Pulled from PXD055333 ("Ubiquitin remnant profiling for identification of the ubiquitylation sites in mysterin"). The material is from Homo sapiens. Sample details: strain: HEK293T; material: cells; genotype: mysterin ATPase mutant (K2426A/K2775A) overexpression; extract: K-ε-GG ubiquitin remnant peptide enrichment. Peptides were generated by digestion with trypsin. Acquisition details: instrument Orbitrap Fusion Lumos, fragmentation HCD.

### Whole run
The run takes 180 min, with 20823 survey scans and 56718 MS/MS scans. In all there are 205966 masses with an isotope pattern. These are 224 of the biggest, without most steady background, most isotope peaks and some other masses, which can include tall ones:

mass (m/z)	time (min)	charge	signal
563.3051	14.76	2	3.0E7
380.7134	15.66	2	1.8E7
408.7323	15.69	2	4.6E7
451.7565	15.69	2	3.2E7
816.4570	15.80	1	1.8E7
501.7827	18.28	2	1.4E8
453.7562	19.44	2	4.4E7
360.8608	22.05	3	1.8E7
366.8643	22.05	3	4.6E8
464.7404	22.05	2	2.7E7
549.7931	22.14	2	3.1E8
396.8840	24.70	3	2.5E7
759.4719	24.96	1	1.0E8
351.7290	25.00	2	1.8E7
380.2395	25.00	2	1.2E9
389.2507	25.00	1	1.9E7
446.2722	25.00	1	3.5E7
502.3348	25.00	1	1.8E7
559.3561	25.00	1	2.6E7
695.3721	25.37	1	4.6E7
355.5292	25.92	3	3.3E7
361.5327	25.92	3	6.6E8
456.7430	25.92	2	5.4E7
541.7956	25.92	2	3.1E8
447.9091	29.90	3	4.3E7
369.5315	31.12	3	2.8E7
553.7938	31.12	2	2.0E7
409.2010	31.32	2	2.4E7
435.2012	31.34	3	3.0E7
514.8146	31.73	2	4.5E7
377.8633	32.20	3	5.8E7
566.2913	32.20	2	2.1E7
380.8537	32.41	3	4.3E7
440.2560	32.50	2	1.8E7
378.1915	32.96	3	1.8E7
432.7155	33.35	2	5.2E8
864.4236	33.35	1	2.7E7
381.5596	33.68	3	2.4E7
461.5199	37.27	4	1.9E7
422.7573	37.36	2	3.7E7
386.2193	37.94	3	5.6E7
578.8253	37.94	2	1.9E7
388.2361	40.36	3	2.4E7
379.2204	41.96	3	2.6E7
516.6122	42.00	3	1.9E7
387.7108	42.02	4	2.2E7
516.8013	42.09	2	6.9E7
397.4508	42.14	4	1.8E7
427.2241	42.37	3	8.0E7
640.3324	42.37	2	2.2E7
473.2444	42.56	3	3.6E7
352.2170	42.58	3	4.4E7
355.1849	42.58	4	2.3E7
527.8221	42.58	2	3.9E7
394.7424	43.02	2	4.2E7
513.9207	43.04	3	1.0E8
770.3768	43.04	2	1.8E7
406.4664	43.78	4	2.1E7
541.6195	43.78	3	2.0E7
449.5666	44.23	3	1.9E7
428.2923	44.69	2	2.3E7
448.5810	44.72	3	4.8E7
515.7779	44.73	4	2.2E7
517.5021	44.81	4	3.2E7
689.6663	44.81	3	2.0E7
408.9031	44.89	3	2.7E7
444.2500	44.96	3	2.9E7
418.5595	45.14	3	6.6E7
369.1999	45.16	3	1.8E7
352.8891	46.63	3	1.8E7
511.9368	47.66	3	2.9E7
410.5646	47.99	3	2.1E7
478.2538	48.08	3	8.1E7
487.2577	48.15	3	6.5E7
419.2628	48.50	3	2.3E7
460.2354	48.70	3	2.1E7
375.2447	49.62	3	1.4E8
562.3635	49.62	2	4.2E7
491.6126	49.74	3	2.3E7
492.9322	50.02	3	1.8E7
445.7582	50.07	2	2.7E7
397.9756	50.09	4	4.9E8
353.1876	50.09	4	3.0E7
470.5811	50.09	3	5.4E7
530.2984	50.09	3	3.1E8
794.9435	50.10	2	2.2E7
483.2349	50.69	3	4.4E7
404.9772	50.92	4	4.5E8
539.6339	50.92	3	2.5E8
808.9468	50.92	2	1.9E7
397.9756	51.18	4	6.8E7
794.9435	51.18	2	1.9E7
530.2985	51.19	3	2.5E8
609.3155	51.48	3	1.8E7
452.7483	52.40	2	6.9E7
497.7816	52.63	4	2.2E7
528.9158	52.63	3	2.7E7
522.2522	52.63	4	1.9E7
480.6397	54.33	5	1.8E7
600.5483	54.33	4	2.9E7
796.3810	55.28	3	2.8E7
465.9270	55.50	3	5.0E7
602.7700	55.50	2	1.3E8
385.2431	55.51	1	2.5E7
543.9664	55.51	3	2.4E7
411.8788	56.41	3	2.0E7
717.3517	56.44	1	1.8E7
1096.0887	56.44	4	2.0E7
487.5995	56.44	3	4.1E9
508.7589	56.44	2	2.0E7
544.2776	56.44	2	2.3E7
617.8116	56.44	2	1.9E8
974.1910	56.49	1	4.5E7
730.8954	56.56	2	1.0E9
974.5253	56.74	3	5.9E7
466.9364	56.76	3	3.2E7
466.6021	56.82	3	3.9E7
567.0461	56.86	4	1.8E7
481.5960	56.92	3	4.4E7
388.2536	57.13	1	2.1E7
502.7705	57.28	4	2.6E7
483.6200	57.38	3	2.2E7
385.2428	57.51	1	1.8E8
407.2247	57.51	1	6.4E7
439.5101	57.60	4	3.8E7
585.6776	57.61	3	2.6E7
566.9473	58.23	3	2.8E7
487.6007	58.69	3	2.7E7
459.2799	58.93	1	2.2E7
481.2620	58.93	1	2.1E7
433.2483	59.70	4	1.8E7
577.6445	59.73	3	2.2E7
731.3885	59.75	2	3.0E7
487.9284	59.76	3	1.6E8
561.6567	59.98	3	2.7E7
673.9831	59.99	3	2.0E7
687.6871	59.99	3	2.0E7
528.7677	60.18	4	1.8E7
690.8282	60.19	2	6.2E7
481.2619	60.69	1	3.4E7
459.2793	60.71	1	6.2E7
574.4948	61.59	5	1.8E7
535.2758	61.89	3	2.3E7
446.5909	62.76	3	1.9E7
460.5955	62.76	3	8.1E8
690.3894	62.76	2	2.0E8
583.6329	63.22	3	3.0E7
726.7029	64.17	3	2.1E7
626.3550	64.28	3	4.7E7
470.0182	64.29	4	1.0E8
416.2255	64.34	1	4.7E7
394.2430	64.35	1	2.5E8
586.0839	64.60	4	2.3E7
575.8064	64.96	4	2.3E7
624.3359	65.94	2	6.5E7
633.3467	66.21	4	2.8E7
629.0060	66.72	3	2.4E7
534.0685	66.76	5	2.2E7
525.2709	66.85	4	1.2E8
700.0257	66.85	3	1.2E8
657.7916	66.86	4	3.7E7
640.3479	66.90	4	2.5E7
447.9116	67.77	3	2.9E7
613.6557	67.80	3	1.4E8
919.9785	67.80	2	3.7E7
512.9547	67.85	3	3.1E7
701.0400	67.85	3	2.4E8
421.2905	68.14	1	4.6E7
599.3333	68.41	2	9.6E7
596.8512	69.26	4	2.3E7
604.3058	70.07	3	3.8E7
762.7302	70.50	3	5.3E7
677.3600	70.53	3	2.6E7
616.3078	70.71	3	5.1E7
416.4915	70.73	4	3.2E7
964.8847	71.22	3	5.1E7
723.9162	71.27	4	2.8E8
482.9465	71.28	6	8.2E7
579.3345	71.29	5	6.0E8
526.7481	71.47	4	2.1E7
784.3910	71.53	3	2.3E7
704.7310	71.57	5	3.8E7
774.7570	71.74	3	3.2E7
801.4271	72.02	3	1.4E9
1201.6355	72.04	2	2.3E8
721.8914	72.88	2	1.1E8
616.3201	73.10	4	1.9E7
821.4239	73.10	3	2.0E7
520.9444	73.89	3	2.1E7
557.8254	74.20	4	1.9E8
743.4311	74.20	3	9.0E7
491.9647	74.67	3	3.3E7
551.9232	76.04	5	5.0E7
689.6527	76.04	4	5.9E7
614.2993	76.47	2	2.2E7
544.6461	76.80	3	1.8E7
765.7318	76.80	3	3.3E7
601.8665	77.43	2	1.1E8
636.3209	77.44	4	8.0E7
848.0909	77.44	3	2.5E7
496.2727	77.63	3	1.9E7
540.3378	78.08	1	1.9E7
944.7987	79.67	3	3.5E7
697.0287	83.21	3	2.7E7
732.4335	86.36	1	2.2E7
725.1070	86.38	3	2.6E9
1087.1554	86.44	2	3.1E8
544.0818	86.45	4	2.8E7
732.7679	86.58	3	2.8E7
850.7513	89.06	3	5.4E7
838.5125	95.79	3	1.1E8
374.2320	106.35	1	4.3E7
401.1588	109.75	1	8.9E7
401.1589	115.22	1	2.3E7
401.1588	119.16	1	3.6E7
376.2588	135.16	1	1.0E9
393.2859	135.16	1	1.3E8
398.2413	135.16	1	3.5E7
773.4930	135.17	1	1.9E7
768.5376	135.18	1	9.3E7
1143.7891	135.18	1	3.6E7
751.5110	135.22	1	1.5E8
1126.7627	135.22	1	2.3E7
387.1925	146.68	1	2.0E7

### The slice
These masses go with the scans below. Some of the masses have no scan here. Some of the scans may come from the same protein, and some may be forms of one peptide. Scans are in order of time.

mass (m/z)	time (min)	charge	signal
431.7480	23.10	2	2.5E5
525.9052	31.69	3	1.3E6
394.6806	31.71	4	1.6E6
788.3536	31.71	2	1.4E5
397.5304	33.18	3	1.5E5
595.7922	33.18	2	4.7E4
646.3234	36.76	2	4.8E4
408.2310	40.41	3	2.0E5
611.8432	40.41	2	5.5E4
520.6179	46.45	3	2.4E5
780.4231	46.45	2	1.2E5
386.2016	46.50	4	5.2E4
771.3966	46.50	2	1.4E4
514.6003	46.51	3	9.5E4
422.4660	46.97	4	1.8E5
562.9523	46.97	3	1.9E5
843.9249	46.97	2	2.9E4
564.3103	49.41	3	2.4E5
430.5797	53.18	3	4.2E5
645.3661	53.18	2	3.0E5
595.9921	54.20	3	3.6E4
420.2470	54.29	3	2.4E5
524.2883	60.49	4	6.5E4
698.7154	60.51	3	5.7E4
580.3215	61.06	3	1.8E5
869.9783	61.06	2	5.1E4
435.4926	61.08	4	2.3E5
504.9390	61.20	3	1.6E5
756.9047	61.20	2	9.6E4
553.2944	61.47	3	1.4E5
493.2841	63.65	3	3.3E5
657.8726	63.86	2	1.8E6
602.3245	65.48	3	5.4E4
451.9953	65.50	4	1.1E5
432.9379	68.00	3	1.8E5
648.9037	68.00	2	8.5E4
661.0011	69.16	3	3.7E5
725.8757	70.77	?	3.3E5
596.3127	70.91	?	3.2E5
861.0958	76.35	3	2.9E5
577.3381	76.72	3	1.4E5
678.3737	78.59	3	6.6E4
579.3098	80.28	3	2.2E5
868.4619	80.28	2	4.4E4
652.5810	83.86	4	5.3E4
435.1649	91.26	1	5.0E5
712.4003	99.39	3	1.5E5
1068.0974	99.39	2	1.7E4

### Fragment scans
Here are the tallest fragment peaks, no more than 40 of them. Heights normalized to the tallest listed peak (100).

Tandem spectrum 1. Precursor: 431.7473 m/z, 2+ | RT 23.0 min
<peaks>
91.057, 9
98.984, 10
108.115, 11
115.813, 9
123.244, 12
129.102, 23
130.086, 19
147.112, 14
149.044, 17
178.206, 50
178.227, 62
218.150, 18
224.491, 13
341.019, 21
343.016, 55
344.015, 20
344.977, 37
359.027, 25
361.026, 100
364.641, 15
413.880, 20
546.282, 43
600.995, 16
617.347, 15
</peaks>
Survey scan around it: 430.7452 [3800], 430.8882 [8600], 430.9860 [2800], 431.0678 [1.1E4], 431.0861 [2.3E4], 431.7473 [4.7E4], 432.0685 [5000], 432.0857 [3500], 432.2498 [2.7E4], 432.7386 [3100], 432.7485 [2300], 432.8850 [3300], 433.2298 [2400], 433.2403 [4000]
Top hit: unknown

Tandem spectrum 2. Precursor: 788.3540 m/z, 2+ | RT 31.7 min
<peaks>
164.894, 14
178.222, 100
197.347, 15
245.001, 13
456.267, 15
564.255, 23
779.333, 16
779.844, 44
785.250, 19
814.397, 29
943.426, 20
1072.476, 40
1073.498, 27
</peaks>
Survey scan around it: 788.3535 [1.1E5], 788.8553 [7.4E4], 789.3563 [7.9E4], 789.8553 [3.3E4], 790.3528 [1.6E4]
Top hit: C[Carbamidomethyl]TK[GG]EEHLC[Carbamidomethyl]TQR
Probability: 90%
From: Isoform 2 of Tropomyosin alpha-3 chain (TPM3, P06753-2)
Explained peaks: 564.255 [y4], 814.397 [y6], 943.426 [y7], 1072.476 [y8], 779.333 [precursor-18^2+], 779.844 [precursor-17^2+]

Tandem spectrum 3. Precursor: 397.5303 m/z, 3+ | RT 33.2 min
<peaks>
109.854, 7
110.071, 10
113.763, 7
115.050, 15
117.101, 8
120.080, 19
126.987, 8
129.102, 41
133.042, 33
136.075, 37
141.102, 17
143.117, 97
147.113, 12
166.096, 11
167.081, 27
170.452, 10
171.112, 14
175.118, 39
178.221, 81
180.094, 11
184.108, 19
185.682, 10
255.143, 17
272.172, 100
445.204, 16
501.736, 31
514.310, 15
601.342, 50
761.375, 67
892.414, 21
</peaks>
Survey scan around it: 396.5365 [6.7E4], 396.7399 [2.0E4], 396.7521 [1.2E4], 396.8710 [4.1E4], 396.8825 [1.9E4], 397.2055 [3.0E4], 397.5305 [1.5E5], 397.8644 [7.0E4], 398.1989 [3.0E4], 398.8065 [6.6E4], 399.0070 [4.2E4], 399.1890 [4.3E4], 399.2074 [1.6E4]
Top hit: AVQMC[Carbamidomethyl]SK[GG]PR
Probability: 99%
From: Nucleosome-remodeling factor subunit BPTF (BPTF, Q12830)
Explained peaks: 175.118 [y1], 272.172 [y2], 514.310 [y3], 601.342 [y4], 761.375 [y5], 892.414 [y6], 171.112 [b2], 255.143 [y2-17], 501.736 [y7-18^2+], 143.117 [a2], 133.042 [imm C(cam)]

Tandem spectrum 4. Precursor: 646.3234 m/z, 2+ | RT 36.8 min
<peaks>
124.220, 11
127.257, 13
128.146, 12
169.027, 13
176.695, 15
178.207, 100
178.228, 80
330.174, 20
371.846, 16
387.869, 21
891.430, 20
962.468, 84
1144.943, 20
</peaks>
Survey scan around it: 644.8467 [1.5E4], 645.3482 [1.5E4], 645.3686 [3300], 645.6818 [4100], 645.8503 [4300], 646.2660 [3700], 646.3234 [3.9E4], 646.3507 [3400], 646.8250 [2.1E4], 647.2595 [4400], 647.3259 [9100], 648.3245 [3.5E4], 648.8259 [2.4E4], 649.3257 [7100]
Top hit: SK[GG]ADYTSHLR
Probability: 60%
Not ruled out: another sequence or form 40%
From: Stalled ribosome sensor GCN1 (GCN1, Q92616), if the peptide is right
Explained peaks: 891.430 [y7], 962.468 [y8], 330.174 [b2]

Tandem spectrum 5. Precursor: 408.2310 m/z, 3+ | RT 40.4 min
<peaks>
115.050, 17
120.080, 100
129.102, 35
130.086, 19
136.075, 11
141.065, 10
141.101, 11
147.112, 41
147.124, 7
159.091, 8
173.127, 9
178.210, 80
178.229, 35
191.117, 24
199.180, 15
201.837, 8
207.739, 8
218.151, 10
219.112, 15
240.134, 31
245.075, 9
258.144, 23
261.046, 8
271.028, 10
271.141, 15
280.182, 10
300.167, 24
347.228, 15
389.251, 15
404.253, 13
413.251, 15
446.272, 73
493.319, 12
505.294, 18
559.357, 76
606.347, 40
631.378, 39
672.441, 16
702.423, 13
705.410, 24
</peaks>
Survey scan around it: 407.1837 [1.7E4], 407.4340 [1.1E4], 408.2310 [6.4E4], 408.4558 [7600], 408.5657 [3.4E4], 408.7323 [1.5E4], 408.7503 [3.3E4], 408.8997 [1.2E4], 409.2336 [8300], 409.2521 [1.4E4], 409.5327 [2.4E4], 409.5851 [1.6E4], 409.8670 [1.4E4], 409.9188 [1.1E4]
Top hit: FAGK[GG]VTTASVK
Probability: 99%
From: Stalled ribosome sensor GCN1 (GCN1, Q92616)
Explained peaks: 147.112 [y1], 404.253 [y4], 505.294 [y5], 606.347 [y6], 705.410 [y7], 219.112 [b2], 129.102 [y1-18], 130.086 [y1-17], 300.167 [b5-18^2+], 191.117 [a2], 240.134 [ASV-18 internal], 258.144 [ASV internal], 120.080 [imm F]

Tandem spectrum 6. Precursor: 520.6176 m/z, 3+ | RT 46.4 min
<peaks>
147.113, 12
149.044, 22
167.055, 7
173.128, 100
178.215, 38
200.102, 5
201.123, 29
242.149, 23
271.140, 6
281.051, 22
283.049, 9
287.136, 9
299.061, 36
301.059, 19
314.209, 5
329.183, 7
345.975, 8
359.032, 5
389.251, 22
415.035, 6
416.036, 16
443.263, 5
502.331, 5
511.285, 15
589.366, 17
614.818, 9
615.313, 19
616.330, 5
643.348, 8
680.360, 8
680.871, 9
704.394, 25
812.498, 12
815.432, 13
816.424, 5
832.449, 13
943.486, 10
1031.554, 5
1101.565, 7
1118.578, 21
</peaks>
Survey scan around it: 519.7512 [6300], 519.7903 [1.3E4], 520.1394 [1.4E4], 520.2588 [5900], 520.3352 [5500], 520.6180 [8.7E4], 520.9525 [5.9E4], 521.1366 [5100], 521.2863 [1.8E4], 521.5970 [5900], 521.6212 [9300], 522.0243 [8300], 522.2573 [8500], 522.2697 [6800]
Top hit: SIIQSAQQDSIK[GG]K
Probability: 99%
From: Stalled ribosome sensor GCN1 (GCN1, Q92616)
Explained peaks: 147.113 [y1], 389.251 [y2], 502.331 [y3], 589.366 [y4], 704.394 [y5], 832.449 [y6], 1031.554 [y8], 1118.578 [y9], 680.360 [y11^2+], 201.123 [b2], 314.209 [b3], 815.432 [y6-17], 943.486 [y7-17], 614.818 [y10-18^2+], 615.313 [y10-17^2+], 511.285 [b5-18], 173.128 [a2], 200.102 [AQ internal], 242.149 [IQ internal], 287.136 [QSA internal], 329.183 [IQS internal], 443.263 [SIK[GG] internal]

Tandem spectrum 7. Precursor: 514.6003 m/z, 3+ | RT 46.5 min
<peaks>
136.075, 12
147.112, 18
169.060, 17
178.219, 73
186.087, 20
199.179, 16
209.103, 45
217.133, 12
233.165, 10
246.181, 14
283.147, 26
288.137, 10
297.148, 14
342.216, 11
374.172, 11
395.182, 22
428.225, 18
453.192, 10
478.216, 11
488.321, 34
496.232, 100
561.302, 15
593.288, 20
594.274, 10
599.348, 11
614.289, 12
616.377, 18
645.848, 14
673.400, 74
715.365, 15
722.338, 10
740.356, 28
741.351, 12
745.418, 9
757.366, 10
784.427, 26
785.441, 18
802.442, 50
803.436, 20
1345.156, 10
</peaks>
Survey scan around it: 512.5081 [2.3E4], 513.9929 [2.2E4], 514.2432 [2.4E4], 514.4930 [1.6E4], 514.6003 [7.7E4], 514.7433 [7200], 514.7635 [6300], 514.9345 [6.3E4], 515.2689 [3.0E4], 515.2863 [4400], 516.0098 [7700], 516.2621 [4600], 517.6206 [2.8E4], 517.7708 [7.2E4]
Top hit: AHWTPFEGQK[GG]VK
Probability: 99%
From: Multifunctional protein CAD (CAD, P27708)
Explained peaks: 147.112 [y1], 246.181 [y2], 488.321 [y3], 616.377 [y4], 673.400 [y5], 802.442 [y6], 209.103 [b2], 395.182 [b3], 496.232 [b4], 593.288 [b5], 297.148 [b5^2+], 740.356 [b6], 599.348 [y4-17], 784.427 [y6-18], 478.216 [b4-18], 288.137 [b5-18^2+], 722.338 [b6-18], 186.087 [GQ internal], 342.216 [K[GG]V internal], 374.172 [PFE internal], 428.225 [GQK[GG] internal]

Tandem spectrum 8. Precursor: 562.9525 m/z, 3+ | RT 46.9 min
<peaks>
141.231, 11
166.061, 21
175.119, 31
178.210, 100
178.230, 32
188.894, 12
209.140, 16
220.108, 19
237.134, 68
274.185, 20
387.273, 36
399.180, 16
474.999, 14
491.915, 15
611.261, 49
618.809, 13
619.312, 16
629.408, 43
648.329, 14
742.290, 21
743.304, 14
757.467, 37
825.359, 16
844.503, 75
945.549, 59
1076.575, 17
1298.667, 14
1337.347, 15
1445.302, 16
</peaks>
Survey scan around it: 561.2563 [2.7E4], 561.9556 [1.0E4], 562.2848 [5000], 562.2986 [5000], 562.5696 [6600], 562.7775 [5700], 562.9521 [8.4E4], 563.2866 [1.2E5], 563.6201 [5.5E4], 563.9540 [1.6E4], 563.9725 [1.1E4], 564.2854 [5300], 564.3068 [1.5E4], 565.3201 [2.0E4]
Top hit: VHVDC[Carbamidomethyl]MTSQK[GG]LVR
Probability: 99%
From: Multifunctional protein CAD (CAD, P27708)
Explained peaks: 175.119 [y1], 274.185 [y2], 387.273 [y3], 629.408 [y4], 757.467 [y5], 844.503 [y6], 945.549 [y7], 1076.575 [y8], 618.809 [y9^2+], 237.134 [b2], 611.261 [b5], 742.290 [b6], 209.140 [a2], 619.312 [y9^2+ 13C]

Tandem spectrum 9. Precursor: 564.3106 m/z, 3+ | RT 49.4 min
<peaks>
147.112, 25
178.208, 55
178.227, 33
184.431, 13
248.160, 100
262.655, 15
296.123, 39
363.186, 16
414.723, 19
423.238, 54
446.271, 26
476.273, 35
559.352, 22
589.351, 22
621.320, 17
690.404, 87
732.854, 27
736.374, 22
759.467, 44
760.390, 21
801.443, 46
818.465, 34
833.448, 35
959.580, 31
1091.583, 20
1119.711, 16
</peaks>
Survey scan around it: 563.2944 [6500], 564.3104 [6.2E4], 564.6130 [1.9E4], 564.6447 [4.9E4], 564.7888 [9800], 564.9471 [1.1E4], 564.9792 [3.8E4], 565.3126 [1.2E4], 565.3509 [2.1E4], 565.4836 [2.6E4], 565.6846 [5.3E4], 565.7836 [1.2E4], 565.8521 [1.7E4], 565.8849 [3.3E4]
Top hit: K[GG]TQKC[Carbamidomethyl]LQTLLDTK
Probability: 55%
Not ruled out: KTQK[GG]C[Carbamidomethyl]LQTLLDTK 45%
From: Stalled ribosome sensor GCN1 (GCN1, Q92616)
Explained peaks, taking the likeliest candidate: 147.112 [y1], 248.160 [y2], 363.186 [y3], 476.273 [y4], 589.351 [y5], 690.404 [y6], 818.465 [y7], 1091.583 [y9], 760.390 [b5], 801.443 [y7-17]

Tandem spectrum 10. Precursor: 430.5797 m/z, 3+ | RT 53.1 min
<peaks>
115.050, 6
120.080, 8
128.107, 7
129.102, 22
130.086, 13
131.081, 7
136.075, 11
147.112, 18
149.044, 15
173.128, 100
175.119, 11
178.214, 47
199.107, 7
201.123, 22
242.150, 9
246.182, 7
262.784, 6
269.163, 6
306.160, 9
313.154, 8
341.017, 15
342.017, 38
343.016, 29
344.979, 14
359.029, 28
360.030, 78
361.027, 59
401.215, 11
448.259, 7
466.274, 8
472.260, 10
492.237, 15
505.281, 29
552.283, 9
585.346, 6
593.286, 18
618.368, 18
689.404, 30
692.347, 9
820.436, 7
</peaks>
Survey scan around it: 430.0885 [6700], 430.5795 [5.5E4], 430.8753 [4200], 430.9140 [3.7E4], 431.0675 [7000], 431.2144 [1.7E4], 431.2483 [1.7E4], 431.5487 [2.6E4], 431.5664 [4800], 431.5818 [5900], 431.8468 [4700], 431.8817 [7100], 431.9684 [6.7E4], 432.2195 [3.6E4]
Top hit: TVSAK[GG]ALGAMVK
Probability: 99%
From: Stalled ribosome sensor GCN1 (GCN1, Q92616)
Explained peaks: 147.112 [y1], 246.182 [y2], 448.259 [y4], 505.281 [y5], 618.368 [y6], 689.404 [y7], 466.274 [y8^2+], 201.123 [b2], 129.102 [y1-18], 130.086 [y1-17], 173.128 [a2], 242.150 [ALG internal], 401.215 [SAK[GG] internal]

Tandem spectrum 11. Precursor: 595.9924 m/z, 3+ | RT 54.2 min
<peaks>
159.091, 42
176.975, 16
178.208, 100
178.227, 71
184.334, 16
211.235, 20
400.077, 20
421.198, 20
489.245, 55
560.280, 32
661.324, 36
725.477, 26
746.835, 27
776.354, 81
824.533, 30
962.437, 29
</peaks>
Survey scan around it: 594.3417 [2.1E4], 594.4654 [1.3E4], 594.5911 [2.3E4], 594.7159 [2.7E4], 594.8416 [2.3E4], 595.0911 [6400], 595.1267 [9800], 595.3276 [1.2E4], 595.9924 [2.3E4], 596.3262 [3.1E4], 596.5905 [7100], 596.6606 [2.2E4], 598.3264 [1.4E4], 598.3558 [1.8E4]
Top hit: K[GG]IKLQVWDTAGQER
Probability: 65%
Not ruled out: KIK[GG]LQVWDTAGQER 20%
From: Ras-related protein Rab-13 (RAB13, P51153)
Explained peaks, taking the likeliest candidate: 489.245 [y4], 560.280 [y5], 661.324 [y6], 776.354 [y7], 962.437 [y8], 725.477 [b5], 824.533 [b6], 159.091 [imm W]

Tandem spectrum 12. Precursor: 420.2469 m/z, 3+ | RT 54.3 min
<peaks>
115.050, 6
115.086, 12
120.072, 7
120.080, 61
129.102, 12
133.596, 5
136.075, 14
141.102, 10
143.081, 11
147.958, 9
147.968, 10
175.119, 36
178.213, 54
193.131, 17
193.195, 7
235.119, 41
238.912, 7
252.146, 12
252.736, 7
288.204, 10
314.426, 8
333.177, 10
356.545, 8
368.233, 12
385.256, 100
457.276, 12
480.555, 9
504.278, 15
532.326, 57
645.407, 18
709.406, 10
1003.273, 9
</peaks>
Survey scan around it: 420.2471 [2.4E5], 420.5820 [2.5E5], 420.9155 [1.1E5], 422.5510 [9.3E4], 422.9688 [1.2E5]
Top hit: AAQK[GG]TLFPLR
Probability: 99%
From: Menin (MEN1, O00255)
Explained peaks: 175.119 [y1], 288.204 [y2], 385.256 [y3], 193.131 [y3^2+], 532.326 [y4], 645.407 [y5], 143.081 [b2], 115.086 [a2], 457.276 [K[GG]TL internal], 120.080 [imm F]

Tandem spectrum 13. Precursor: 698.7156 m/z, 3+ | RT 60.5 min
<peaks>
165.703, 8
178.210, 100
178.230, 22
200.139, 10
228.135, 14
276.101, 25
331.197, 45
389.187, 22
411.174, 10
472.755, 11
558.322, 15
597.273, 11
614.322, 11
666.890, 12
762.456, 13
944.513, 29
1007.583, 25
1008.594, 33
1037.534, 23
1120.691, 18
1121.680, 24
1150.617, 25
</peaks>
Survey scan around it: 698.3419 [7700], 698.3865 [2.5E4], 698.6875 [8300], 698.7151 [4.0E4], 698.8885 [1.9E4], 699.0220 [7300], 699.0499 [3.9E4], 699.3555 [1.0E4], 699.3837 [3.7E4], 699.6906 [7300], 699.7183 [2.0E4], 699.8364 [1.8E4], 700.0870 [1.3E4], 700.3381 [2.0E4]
Top hit: NLLHSLQSSGIGSK[GG]AGVPSK
Probability: 90%
From: Stalled ribosome sensor GCN1 (GCN1, Q92616)
Explained peaks: 331.197 [y3], 558.322 [y6], 944.513 [y9], 472.755 [y9^2+], 228.135 [b2], 1037.534 [b10], 1150.617 [b11], 200.139 [a2]

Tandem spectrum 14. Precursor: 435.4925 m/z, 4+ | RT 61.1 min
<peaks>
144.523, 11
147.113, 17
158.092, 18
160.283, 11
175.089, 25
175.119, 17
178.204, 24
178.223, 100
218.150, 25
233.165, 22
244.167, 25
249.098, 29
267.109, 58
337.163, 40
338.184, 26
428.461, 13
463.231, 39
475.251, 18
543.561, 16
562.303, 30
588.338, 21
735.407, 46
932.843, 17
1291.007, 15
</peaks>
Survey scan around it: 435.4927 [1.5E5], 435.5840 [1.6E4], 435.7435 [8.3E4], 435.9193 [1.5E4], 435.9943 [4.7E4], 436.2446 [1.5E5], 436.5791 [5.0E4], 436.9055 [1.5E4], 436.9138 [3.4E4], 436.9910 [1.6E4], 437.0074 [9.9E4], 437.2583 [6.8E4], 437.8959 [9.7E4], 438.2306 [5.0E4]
Top hit: EHPVVISK[GG]FIQEAK
Probability: 99%
From: Multifunctional protein CAD (CAD, P27708)
Explained peaks: 147.113 [y1], 218.150 [y2], 475.251 [y4], 588.338 [y5], 735.407 [y6], 267.109 [b2], 463.231 [b4], 562.303 [b5], 249.098 [b2-18]

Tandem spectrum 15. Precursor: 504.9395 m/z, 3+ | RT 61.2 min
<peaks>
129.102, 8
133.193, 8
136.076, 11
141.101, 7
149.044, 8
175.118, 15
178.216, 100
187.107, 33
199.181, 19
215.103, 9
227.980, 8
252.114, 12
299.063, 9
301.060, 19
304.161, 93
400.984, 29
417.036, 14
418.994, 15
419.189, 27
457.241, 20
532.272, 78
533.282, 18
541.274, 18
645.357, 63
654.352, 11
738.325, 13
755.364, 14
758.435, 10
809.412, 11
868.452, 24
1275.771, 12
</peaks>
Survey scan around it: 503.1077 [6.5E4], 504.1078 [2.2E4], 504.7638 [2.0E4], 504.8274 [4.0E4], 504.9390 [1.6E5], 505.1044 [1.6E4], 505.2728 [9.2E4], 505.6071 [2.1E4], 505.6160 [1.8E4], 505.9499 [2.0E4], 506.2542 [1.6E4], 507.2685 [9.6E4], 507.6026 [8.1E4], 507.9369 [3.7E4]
Top hit: DVK[GG]PSNILLDER
Probability: 99%
From: Dual specificity mitogen-activated protein kinase kinase 7 (MAP2K7, O14733)
Explained peaks: 175.118 [y1], 304.161 [y2], 419.189 [y3], 532.272 [y4], 645.357 [y5], 758.435 [y6], 215.103 [b2], 457.241 [b3], 755.364 [b6], 868.452 [b7], 187.107 [a2], 541.274 [K[GG]PSN internal]

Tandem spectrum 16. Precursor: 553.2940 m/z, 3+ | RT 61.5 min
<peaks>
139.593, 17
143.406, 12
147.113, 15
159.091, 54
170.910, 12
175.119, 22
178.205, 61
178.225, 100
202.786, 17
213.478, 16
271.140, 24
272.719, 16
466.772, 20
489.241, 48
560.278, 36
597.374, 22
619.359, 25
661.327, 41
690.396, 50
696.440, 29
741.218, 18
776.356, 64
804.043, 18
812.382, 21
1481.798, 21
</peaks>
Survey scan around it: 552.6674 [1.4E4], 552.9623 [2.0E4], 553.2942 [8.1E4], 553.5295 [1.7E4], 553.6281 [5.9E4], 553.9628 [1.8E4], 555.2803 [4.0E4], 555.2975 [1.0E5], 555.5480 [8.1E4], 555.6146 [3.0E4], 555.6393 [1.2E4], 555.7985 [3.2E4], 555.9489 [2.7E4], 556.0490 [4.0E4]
Top hit: IK[GG]LQVWDTAGQER
Probability: 99%
From: Ras-related protein Rab-13 (RAB13, P51153)
Explained peaks: 175.119 [y1], 489.241 [y4], 560.278 [y5], 661.327 [y6], 776.356 [y7], 597.374 [b4], 696.440 [b5], 159.091 [imm W]

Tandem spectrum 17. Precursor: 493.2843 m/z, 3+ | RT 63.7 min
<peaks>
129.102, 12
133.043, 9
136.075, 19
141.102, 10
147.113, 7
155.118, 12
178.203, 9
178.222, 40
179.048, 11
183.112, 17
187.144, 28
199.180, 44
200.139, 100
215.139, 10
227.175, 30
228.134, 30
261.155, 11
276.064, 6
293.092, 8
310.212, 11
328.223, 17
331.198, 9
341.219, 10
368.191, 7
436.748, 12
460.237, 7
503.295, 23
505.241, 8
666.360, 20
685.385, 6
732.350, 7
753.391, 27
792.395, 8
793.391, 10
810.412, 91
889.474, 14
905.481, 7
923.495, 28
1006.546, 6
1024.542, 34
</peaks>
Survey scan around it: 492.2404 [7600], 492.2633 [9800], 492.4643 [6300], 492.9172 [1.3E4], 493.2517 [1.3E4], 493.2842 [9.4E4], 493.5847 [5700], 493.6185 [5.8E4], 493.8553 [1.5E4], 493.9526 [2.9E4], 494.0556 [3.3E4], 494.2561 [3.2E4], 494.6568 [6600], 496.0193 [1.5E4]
Top hit: NILLTIGSYK[GG]NK
Probability: 99%
From: Multifunctional protein CAD (CAD, P27708)
Explained peaks: 147.113 [y1], 261.155 [y2], 503.295 [y3], 666.360 [y4], 753.391 [y5], 810.412 [y6], 923.495 [y7], 1024.542 [y8], 228.134 [b2], 341.219 [b3], 129.102 [y1-18], 368.191 [y5-18^2+], 792.395 [y6-18], 793.391 [y6-17], 905.481 [y7-18], 200.139 [a2], 187.144 [LT-28 internal], 199.180 [IL-28 internal], 215.139 [LT internal], 227.175 [IL internal], 310.212 [LLT-18 internal], 328.223 [LLT internal], 136.075 [imm Y]

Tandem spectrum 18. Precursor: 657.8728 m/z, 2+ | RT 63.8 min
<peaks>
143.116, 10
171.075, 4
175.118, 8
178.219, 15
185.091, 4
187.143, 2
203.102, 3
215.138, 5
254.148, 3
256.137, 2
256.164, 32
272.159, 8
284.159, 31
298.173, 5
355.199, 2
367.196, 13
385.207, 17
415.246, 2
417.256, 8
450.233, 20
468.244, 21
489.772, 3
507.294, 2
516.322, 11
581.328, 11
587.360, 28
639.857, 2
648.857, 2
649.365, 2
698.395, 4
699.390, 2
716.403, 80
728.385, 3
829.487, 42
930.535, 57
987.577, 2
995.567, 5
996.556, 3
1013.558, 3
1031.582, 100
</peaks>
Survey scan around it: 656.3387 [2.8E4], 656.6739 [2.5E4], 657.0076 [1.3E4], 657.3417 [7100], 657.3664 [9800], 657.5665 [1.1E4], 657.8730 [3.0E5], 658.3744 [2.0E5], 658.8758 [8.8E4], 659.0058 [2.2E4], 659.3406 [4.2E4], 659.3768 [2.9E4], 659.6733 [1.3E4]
Top hit: [Acetyl]-AGITTIEAVK[GG]R
Probability: 99%
From: Isoform 2 of Tropomyosin alpha-3 chain (TPM3, P06753-2) (or a close relative)
Explained peaks: 175.118 [y1], 417.256 [y2], 516.322 [y3], 587.360 [y4], 716.403 [y5], 829.487 [y6], 415.246 [y6^2+], 930.535 [y7], 1031.582 [y8], 171.075 [b2], 284.159 [b3], 385.207 [b4], 728.385 [b7], 698.395 [y5-18], 507.294 [y8-18^2+], 367.196 [b4-18], 468.244 [b5-18], 581.328 [b6-18], 256.164 [a3], 185.091 [TT-18 internal], 187.143 [IT-28 internal], 203.102 [TT internal], 215.138 [IT internal], 254.148 [GIT-18 internal], 272.159 [GIT internal]

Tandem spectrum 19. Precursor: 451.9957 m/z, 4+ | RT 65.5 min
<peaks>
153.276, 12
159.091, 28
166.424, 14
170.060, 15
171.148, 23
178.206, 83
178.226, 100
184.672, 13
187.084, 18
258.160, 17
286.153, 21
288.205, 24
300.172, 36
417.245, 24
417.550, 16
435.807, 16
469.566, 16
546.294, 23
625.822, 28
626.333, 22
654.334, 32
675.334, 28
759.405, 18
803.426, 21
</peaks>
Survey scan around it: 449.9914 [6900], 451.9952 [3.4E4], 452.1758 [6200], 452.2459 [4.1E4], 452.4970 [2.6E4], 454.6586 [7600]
Top hit: LWVVK[GG]FDKEEEIR
Probability: 75%
Not ruled out: LWVVKFDK[GG]EEEIR 25%
From: Stalled ribosome sensor GCN1 (GCN1, Q92616)
Explained peaks, taking the likeliest candidate: 288.205 [y2], 417.245 [y3], 546.294 [y4], 675.334 [y5], 803.426 [y6], 654.334 [y9^2+], 300.172 [b2], 159.091 [imm W]

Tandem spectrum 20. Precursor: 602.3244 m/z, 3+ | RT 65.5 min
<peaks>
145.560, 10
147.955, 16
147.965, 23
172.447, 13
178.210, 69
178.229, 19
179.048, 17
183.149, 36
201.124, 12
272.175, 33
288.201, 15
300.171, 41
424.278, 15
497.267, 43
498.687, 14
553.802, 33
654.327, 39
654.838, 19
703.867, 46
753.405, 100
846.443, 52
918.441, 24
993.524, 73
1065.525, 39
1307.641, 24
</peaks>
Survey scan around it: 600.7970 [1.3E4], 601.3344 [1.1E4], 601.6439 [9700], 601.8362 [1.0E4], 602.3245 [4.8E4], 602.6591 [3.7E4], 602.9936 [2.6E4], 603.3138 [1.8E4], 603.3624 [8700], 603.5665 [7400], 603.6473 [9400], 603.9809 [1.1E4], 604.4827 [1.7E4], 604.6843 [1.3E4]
Top hit: LWVVK[GG]FDKEEEIR
Probability: 99%
From: Stalled ribosome sensor GCN1 (GCN1, Q92616)
Explained peaks: 288.201 [y2], 918.441 [y7], 1065.525 [y8], 1307.641 [y9], 654.327 [y9^2+], 703.867 [y10^2+], 753.405 [y11^2+], 846.443 [y12^2+], 300.171 [b2], 272.175 [a2]

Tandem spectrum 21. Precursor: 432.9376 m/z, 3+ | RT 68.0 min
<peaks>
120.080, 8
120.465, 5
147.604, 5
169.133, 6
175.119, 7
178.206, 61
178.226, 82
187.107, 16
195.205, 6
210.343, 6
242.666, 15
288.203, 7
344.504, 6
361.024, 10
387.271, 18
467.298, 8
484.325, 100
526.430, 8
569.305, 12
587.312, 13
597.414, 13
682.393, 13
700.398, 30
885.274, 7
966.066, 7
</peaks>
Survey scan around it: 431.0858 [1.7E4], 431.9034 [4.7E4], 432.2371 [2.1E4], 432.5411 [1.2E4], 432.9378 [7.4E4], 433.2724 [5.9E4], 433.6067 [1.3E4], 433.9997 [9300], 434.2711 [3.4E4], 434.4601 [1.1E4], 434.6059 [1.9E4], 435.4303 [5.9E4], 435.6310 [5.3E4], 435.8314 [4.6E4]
Top hit: K[GG]GVTSILPVLR
Probability: 99%
From: Stalled ribosome sensor GCN1 (GCN1, Q92616)
Explained peaks: 175.119 [y1], 288.203 [y2], 387.271 [y3], 484.325 [y4], 242.666 [y4^2+], 587.312 [b5], 700.398 [b6], 467.298 [y4-17], 569.305 [b5-18], 682.393 [b6-18]

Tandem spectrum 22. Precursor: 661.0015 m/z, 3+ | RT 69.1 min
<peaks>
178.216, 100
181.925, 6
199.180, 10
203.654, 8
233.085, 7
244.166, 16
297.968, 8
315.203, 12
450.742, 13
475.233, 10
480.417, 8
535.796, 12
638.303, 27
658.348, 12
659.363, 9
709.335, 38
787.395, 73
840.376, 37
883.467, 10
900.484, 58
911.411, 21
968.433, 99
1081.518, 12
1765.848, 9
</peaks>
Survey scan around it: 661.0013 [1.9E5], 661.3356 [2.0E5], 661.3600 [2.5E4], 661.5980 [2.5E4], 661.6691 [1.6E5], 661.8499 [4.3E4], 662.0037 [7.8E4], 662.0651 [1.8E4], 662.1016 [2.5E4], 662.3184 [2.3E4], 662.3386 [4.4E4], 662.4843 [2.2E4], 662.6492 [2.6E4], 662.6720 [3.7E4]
Top hit: TK[GG]AGSVELLGAMAYC[Carbamidomethyl]APK
Probability: 99%
From: Stalled ribosome sensor GCN1 (GCN1, Q92616)
Explained peaks: 244.166 [y2], 315.203 [y3], 475.233 [y4], 638.303 [y5], 709.335 [y6], 840.376 [y7], 911.411 [y8], 968.433 [y9], 1081.518 [y10], 658.348 [b6], 787.395 [b7], 900.484 [b8], 450.742 [b8^2+], 535.796 [b10^2+]

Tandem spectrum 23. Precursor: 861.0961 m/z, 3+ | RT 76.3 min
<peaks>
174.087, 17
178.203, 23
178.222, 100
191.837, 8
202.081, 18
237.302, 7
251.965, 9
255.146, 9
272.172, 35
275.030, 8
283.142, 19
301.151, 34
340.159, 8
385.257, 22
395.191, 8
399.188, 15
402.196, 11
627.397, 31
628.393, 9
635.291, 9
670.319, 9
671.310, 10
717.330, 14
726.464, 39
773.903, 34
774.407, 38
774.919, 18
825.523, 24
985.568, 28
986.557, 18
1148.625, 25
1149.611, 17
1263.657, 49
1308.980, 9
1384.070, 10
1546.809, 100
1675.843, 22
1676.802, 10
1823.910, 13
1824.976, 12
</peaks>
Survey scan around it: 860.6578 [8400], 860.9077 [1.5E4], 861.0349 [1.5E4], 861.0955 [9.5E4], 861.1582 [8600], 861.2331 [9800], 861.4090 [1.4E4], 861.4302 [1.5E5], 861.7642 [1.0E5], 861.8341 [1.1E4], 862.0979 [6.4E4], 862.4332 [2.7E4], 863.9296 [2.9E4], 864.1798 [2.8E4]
Top hit: NSVTGGTAAFEPSVDYC[Carbamidomethyl]VVK[GG]IPR
Probability: 99%
From: Multifunctional protein CAD (CAD, P27708)
Explained peaks: 272.172 [y2], 385.257 [y3], 627.397 [y4], 726.464 [y5], 825.523 [y6], 985.568 [y7], 1148.625 [y8], 1263.657 [y9], 1546.809 [y12], 773.903 [y12^2+], 1675.843 [y13], 202.081 [b2], 301.151 [b3], 402.196 [b4], 255.146 [y2-17], 283.142 [b3-18], 670.319 [b8-18], 671.310 [b8-17], 174.087 [a2], 399.188 [PSVD internal], 774.407 [y12^2+ 13C]

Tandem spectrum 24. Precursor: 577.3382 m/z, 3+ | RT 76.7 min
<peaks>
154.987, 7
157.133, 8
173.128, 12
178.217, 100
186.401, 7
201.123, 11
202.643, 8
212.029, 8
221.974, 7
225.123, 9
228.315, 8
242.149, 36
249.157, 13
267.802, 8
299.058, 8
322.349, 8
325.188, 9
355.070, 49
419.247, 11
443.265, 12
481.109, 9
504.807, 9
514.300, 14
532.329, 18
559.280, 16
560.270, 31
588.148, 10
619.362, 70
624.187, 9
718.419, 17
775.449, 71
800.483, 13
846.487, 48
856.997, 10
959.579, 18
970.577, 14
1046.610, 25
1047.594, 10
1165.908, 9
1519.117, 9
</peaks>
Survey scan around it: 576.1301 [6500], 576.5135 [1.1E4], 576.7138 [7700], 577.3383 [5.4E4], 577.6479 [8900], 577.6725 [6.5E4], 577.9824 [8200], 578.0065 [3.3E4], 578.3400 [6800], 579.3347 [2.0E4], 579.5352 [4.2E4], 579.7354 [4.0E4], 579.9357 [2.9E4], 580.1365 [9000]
Top hit: LQTVK[GG]SLAGVSLMLR
Probability: 99%
From: Nucleosome-remodeling factor subunit BPTF (BPTF, Q12830)
Explained peaks: 419.247 [y3], 532.329 [y4], 619.362 [y5], 718.419 [y6], 775.449 [y7], 846.487 [y8], 959.579 [y9], 1046.610 [y10], 242.149 [b2], 225.123 [b2-17], 325.188 [b3-18], 173.128 [TV-28 internal], 201.123 [TV internal], 443.265 [TVK[GG] internal], 514.300 [K[GG]SLA internal]

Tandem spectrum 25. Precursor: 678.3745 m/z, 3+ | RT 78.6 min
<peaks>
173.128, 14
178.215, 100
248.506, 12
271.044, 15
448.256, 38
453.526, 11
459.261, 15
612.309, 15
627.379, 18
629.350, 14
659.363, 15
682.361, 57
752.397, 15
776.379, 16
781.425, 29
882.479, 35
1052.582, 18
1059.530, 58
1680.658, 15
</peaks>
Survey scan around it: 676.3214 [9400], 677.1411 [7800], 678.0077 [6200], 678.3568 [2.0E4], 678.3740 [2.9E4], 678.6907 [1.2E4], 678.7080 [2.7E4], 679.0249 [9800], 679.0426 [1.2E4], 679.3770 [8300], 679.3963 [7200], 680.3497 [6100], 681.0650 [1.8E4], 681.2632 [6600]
Top hit: VVK[GG]VTPNEGLTVSFPFGK
Probability: 90%
From: Protein RRP5 homolog (PDCD11, Q14690)
Explained peaks: 448.256 [y4], 682.361 [y6], 781.425 [y7], 882.479 [y8], 1052.582 [y10]

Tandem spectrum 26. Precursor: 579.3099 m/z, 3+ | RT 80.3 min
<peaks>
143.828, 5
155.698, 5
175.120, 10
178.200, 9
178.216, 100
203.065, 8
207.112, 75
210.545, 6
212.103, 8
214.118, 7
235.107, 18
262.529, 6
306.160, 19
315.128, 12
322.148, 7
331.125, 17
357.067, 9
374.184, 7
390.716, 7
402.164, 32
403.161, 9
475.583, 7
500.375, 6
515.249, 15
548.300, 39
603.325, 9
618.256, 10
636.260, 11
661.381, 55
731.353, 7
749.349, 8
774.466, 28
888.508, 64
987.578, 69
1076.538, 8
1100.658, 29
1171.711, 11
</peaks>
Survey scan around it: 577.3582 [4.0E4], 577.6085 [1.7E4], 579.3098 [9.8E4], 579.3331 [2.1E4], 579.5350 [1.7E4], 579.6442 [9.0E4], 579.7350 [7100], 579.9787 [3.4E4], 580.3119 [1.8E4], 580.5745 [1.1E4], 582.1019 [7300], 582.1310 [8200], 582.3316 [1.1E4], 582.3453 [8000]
Top hit: AYSDQAIVNLLK[GG]MR
Probability: 99%
From: Stalled ribosome sensor GCN1 (GCN1, Q92616)
Explained peaks: 175.120 [y1], 306.160 [y2], 548.300 [y3], 661.381 [y4], 774.466 [y5], 888.508 [y6], 987.578 [y7], 1100.658 [y8], 1171.711 [y9], 235.107 [b2], 636.260 [b6], 749.349 [b7], 618.256 [b6-18], 207.112 [a2], 203.065 [SD internal], 214.118 [VN internal], 315.128 [DQA internal], 331.125 [SDQ internal], 374.184 [K[GG]M internal], 402.164 [SDQA internal]

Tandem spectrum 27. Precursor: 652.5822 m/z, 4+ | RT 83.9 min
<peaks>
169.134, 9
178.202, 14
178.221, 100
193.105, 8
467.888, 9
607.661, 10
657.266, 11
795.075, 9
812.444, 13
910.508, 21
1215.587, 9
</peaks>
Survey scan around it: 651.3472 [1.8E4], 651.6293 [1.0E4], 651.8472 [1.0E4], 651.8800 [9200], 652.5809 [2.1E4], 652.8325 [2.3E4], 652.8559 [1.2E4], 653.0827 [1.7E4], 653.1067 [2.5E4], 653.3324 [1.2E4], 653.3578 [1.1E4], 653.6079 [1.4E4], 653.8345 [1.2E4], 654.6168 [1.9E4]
Top hit: QDMPNAMPVSELTDK[GG]LGLQHLR
Probability: 60%
Not ruled out: another sequence or form 40%
From: ADP-ribosylation factor 5 (ARF5, P84085), if the peptide is right
Explained peaks: 812.444 [y13^2+], 910.508 [y15^2+], 657.266 [b6]

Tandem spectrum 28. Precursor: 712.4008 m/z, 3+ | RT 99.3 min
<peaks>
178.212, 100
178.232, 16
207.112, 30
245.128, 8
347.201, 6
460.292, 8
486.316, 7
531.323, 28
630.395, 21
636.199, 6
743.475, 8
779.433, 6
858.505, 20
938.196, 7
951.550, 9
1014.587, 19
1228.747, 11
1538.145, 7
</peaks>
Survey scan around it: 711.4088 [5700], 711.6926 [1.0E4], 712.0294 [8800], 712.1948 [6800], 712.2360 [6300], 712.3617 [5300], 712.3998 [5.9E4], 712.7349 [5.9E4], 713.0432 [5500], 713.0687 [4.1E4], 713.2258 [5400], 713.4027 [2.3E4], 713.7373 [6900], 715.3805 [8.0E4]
Top hit: SFPFVSK[GG]TLGVDLVALATR
Probability: 90%
From: Multifunctional protein CAD (CAD, P27708)
Explained peaks: 347.201 [y3], 460.292 [y4], 531.323 [y5], 630.395 [y6], 743.475 [y7], 858.505 [y8], 1014.587 [y10], 1228.747 [y12], 207.112 [a2], 245.128 [FP internal]

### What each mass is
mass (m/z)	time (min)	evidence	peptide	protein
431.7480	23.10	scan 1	unknown	-
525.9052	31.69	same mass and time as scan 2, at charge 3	C[Carbamidomethyl]TK[GG]EEHLC[Carbamidomethyl]TQR	TPM3
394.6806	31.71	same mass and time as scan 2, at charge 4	C[Carbamidomethyl]TK[GG]EEHLC[Carbamidomethyl]TQR	TPM3
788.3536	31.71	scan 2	C[Carbamidomethyl]TK[GG]EEHLC[Carbamidomethyl]TQR	TPM3
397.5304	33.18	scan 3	AVQMC[Carbamidomethyl]SK[GG]PR	BPTF
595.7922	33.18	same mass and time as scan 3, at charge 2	AVQMC[Carbamidomethyl]SK[GG]PR	BPTF
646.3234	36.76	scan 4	SK[GG]ADYTSHLR (uncertain)	GCN1, if the peptide is right
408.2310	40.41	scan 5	FAGK[GG]VTTASVK	GCN1
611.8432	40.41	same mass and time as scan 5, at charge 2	FAGK[GG]VTTASVK	GCN1
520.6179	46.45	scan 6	SIIQSAQQDSIK[GG]K	GCN1
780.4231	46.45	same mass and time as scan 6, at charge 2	SIIQSAQQDSIK[GG]K	GCN1
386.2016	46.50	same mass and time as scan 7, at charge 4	AHWTPFEGQK[GG]VK	CAD
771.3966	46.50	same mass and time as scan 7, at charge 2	AHWTPFEGQK[GG]VK	CAD
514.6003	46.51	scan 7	AHWTPFEGQK[GG]VK	CAD
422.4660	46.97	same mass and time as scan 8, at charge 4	VHVDC[Carbamidomethyl]MTSQK[GG]LVR	CAD
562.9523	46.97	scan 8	VHVDC[Carbamidomethyl]MTSQK[GG]LVR	CAD
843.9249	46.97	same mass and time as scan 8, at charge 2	VHVDC[Carbamidomethyl]MTSQK[GG]LVR	CAD
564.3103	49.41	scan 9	K[GG]TQKC[Carbamidomethyl]LQTLLDTK (site uncertain)	GCN1
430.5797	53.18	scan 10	TVSAK[GG]ALGAMVK	GCN1
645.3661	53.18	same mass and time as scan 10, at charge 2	TVSAK[GG]ALGAMVK	GCN1
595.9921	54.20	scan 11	K[GG]IKLQVWDTAGQER (site uncertain)	RAB13
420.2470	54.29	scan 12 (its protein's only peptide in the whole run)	AAQK[GG]TLFPLR	MEN1 (rests on one peptide)
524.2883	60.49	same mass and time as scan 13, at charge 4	NLLHSLQSSGIGSK[GG]AGVPSK	GCN1
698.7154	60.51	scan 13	NLLHSLQSSGIGSK[GG]AGVPSK	GCN1
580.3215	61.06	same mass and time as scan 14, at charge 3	EHPVVISK[GG]FIQEAK	CAD
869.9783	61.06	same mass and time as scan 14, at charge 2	EHPVVISK[GG]FIQEAK	CAD
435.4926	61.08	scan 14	EHPVVISK[GG]FIQEAK	CAD
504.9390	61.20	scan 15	DVK[GG]PSNILLDER	MAP2K7
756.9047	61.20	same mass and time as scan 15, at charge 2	DVK[GG]PSNILLDER	MAP2K7
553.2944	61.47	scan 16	IK[GG]LQVWDTAGQER	RAB13
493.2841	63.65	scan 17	NILLTIGSYK[GG]NK	CAD
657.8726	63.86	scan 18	[Acetyl]-AGITTIEAVK[GG]R	TPM3 (or a close relative)
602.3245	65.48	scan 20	LWVVK[GG]FDKEEEIR	GCN1
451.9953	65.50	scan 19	LWVVK[GG]FDKEEEIR (site uncertain)	GCN1
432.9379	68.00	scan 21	K[GG]GVTSILPVLR	GCN1
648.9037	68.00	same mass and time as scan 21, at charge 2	K[GG]GVTSILPVLR	GCN1
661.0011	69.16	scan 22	TK[GG]AGSVELLGAMAYC[Carbamidomethyl]APK	GCN1
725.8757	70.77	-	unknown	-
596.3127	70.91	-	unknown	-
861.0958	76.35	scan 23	NSVTGGTAAFEPSVDYC[Carbamidomethyl]VVK[GG]IPR	CAD
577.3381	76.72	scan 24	LQTVK[GG]SLAGVSLMLR	BPTF
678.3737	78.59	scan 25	VVK[GG]VTPNEGLTVSFPFGK	PDCD11
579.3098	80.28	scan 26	AYSDQAIVNLLK[GG]MR	GCN1
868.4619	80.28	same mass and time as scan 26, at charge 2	AYSDQAIVNLLK[GG]MR	GCN1
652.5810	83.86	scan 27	QDMPNAMPVSELTDK[GG]LGLQHLR (uncertain)	ARF5, if the peptide is right
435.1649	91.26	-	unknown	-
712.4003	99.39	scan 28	SFPFVSK[GG]TLGVDLVALATR	CAD
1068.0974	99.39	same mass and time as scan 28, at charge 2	SFPFVSK[GG]TLGVDLVALATR	CAD

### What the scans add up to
- Scans 2 and 18: 2 peptides of Isoform 2 of Tropomyosin alpha-3 chain (TPM3, P06753-2). These scans cover residues 2-12 and 226-236 of its 248 residues. 1 of the peptides could also come from a close relative.
- Scans 3 and 24: 2 peptides of Nucleosome-remodeling factor subunit BPTF (BPTF, Q12830). These scans cover residues 936-944 and 1897-1911 of its 3046 residues.
- Scans 5, 6, 9, 10, 13, 19, 20, 21, 22 and 26: 9 peptides of Stalled ribosome sensor GCN1 (GCN1, Q92616). These scans cover residues 14-24, 88-107, 777-789, 1130-1142, 1513-1530, 1591-1603, 1675-1686, 2259-2269 and 2610-2623 of its 2671 residues. Scan 4 may belong here too.
- Scans 7, 8, 14, 17, 23 and 28: 6 peptides of Multifunctional protein CAD (CAD, P27708). These scans cover residues 720-742, 1120-1133, 1222-1240, 1314-1325, 1451-1463 and 1769-1780 of its 2225 residues.
- Scans 11 and 16: 2 peptides of Ras-related protein Rab-13 (RAB13, P51153). These scans cover residues 56-69 of its 203 residues.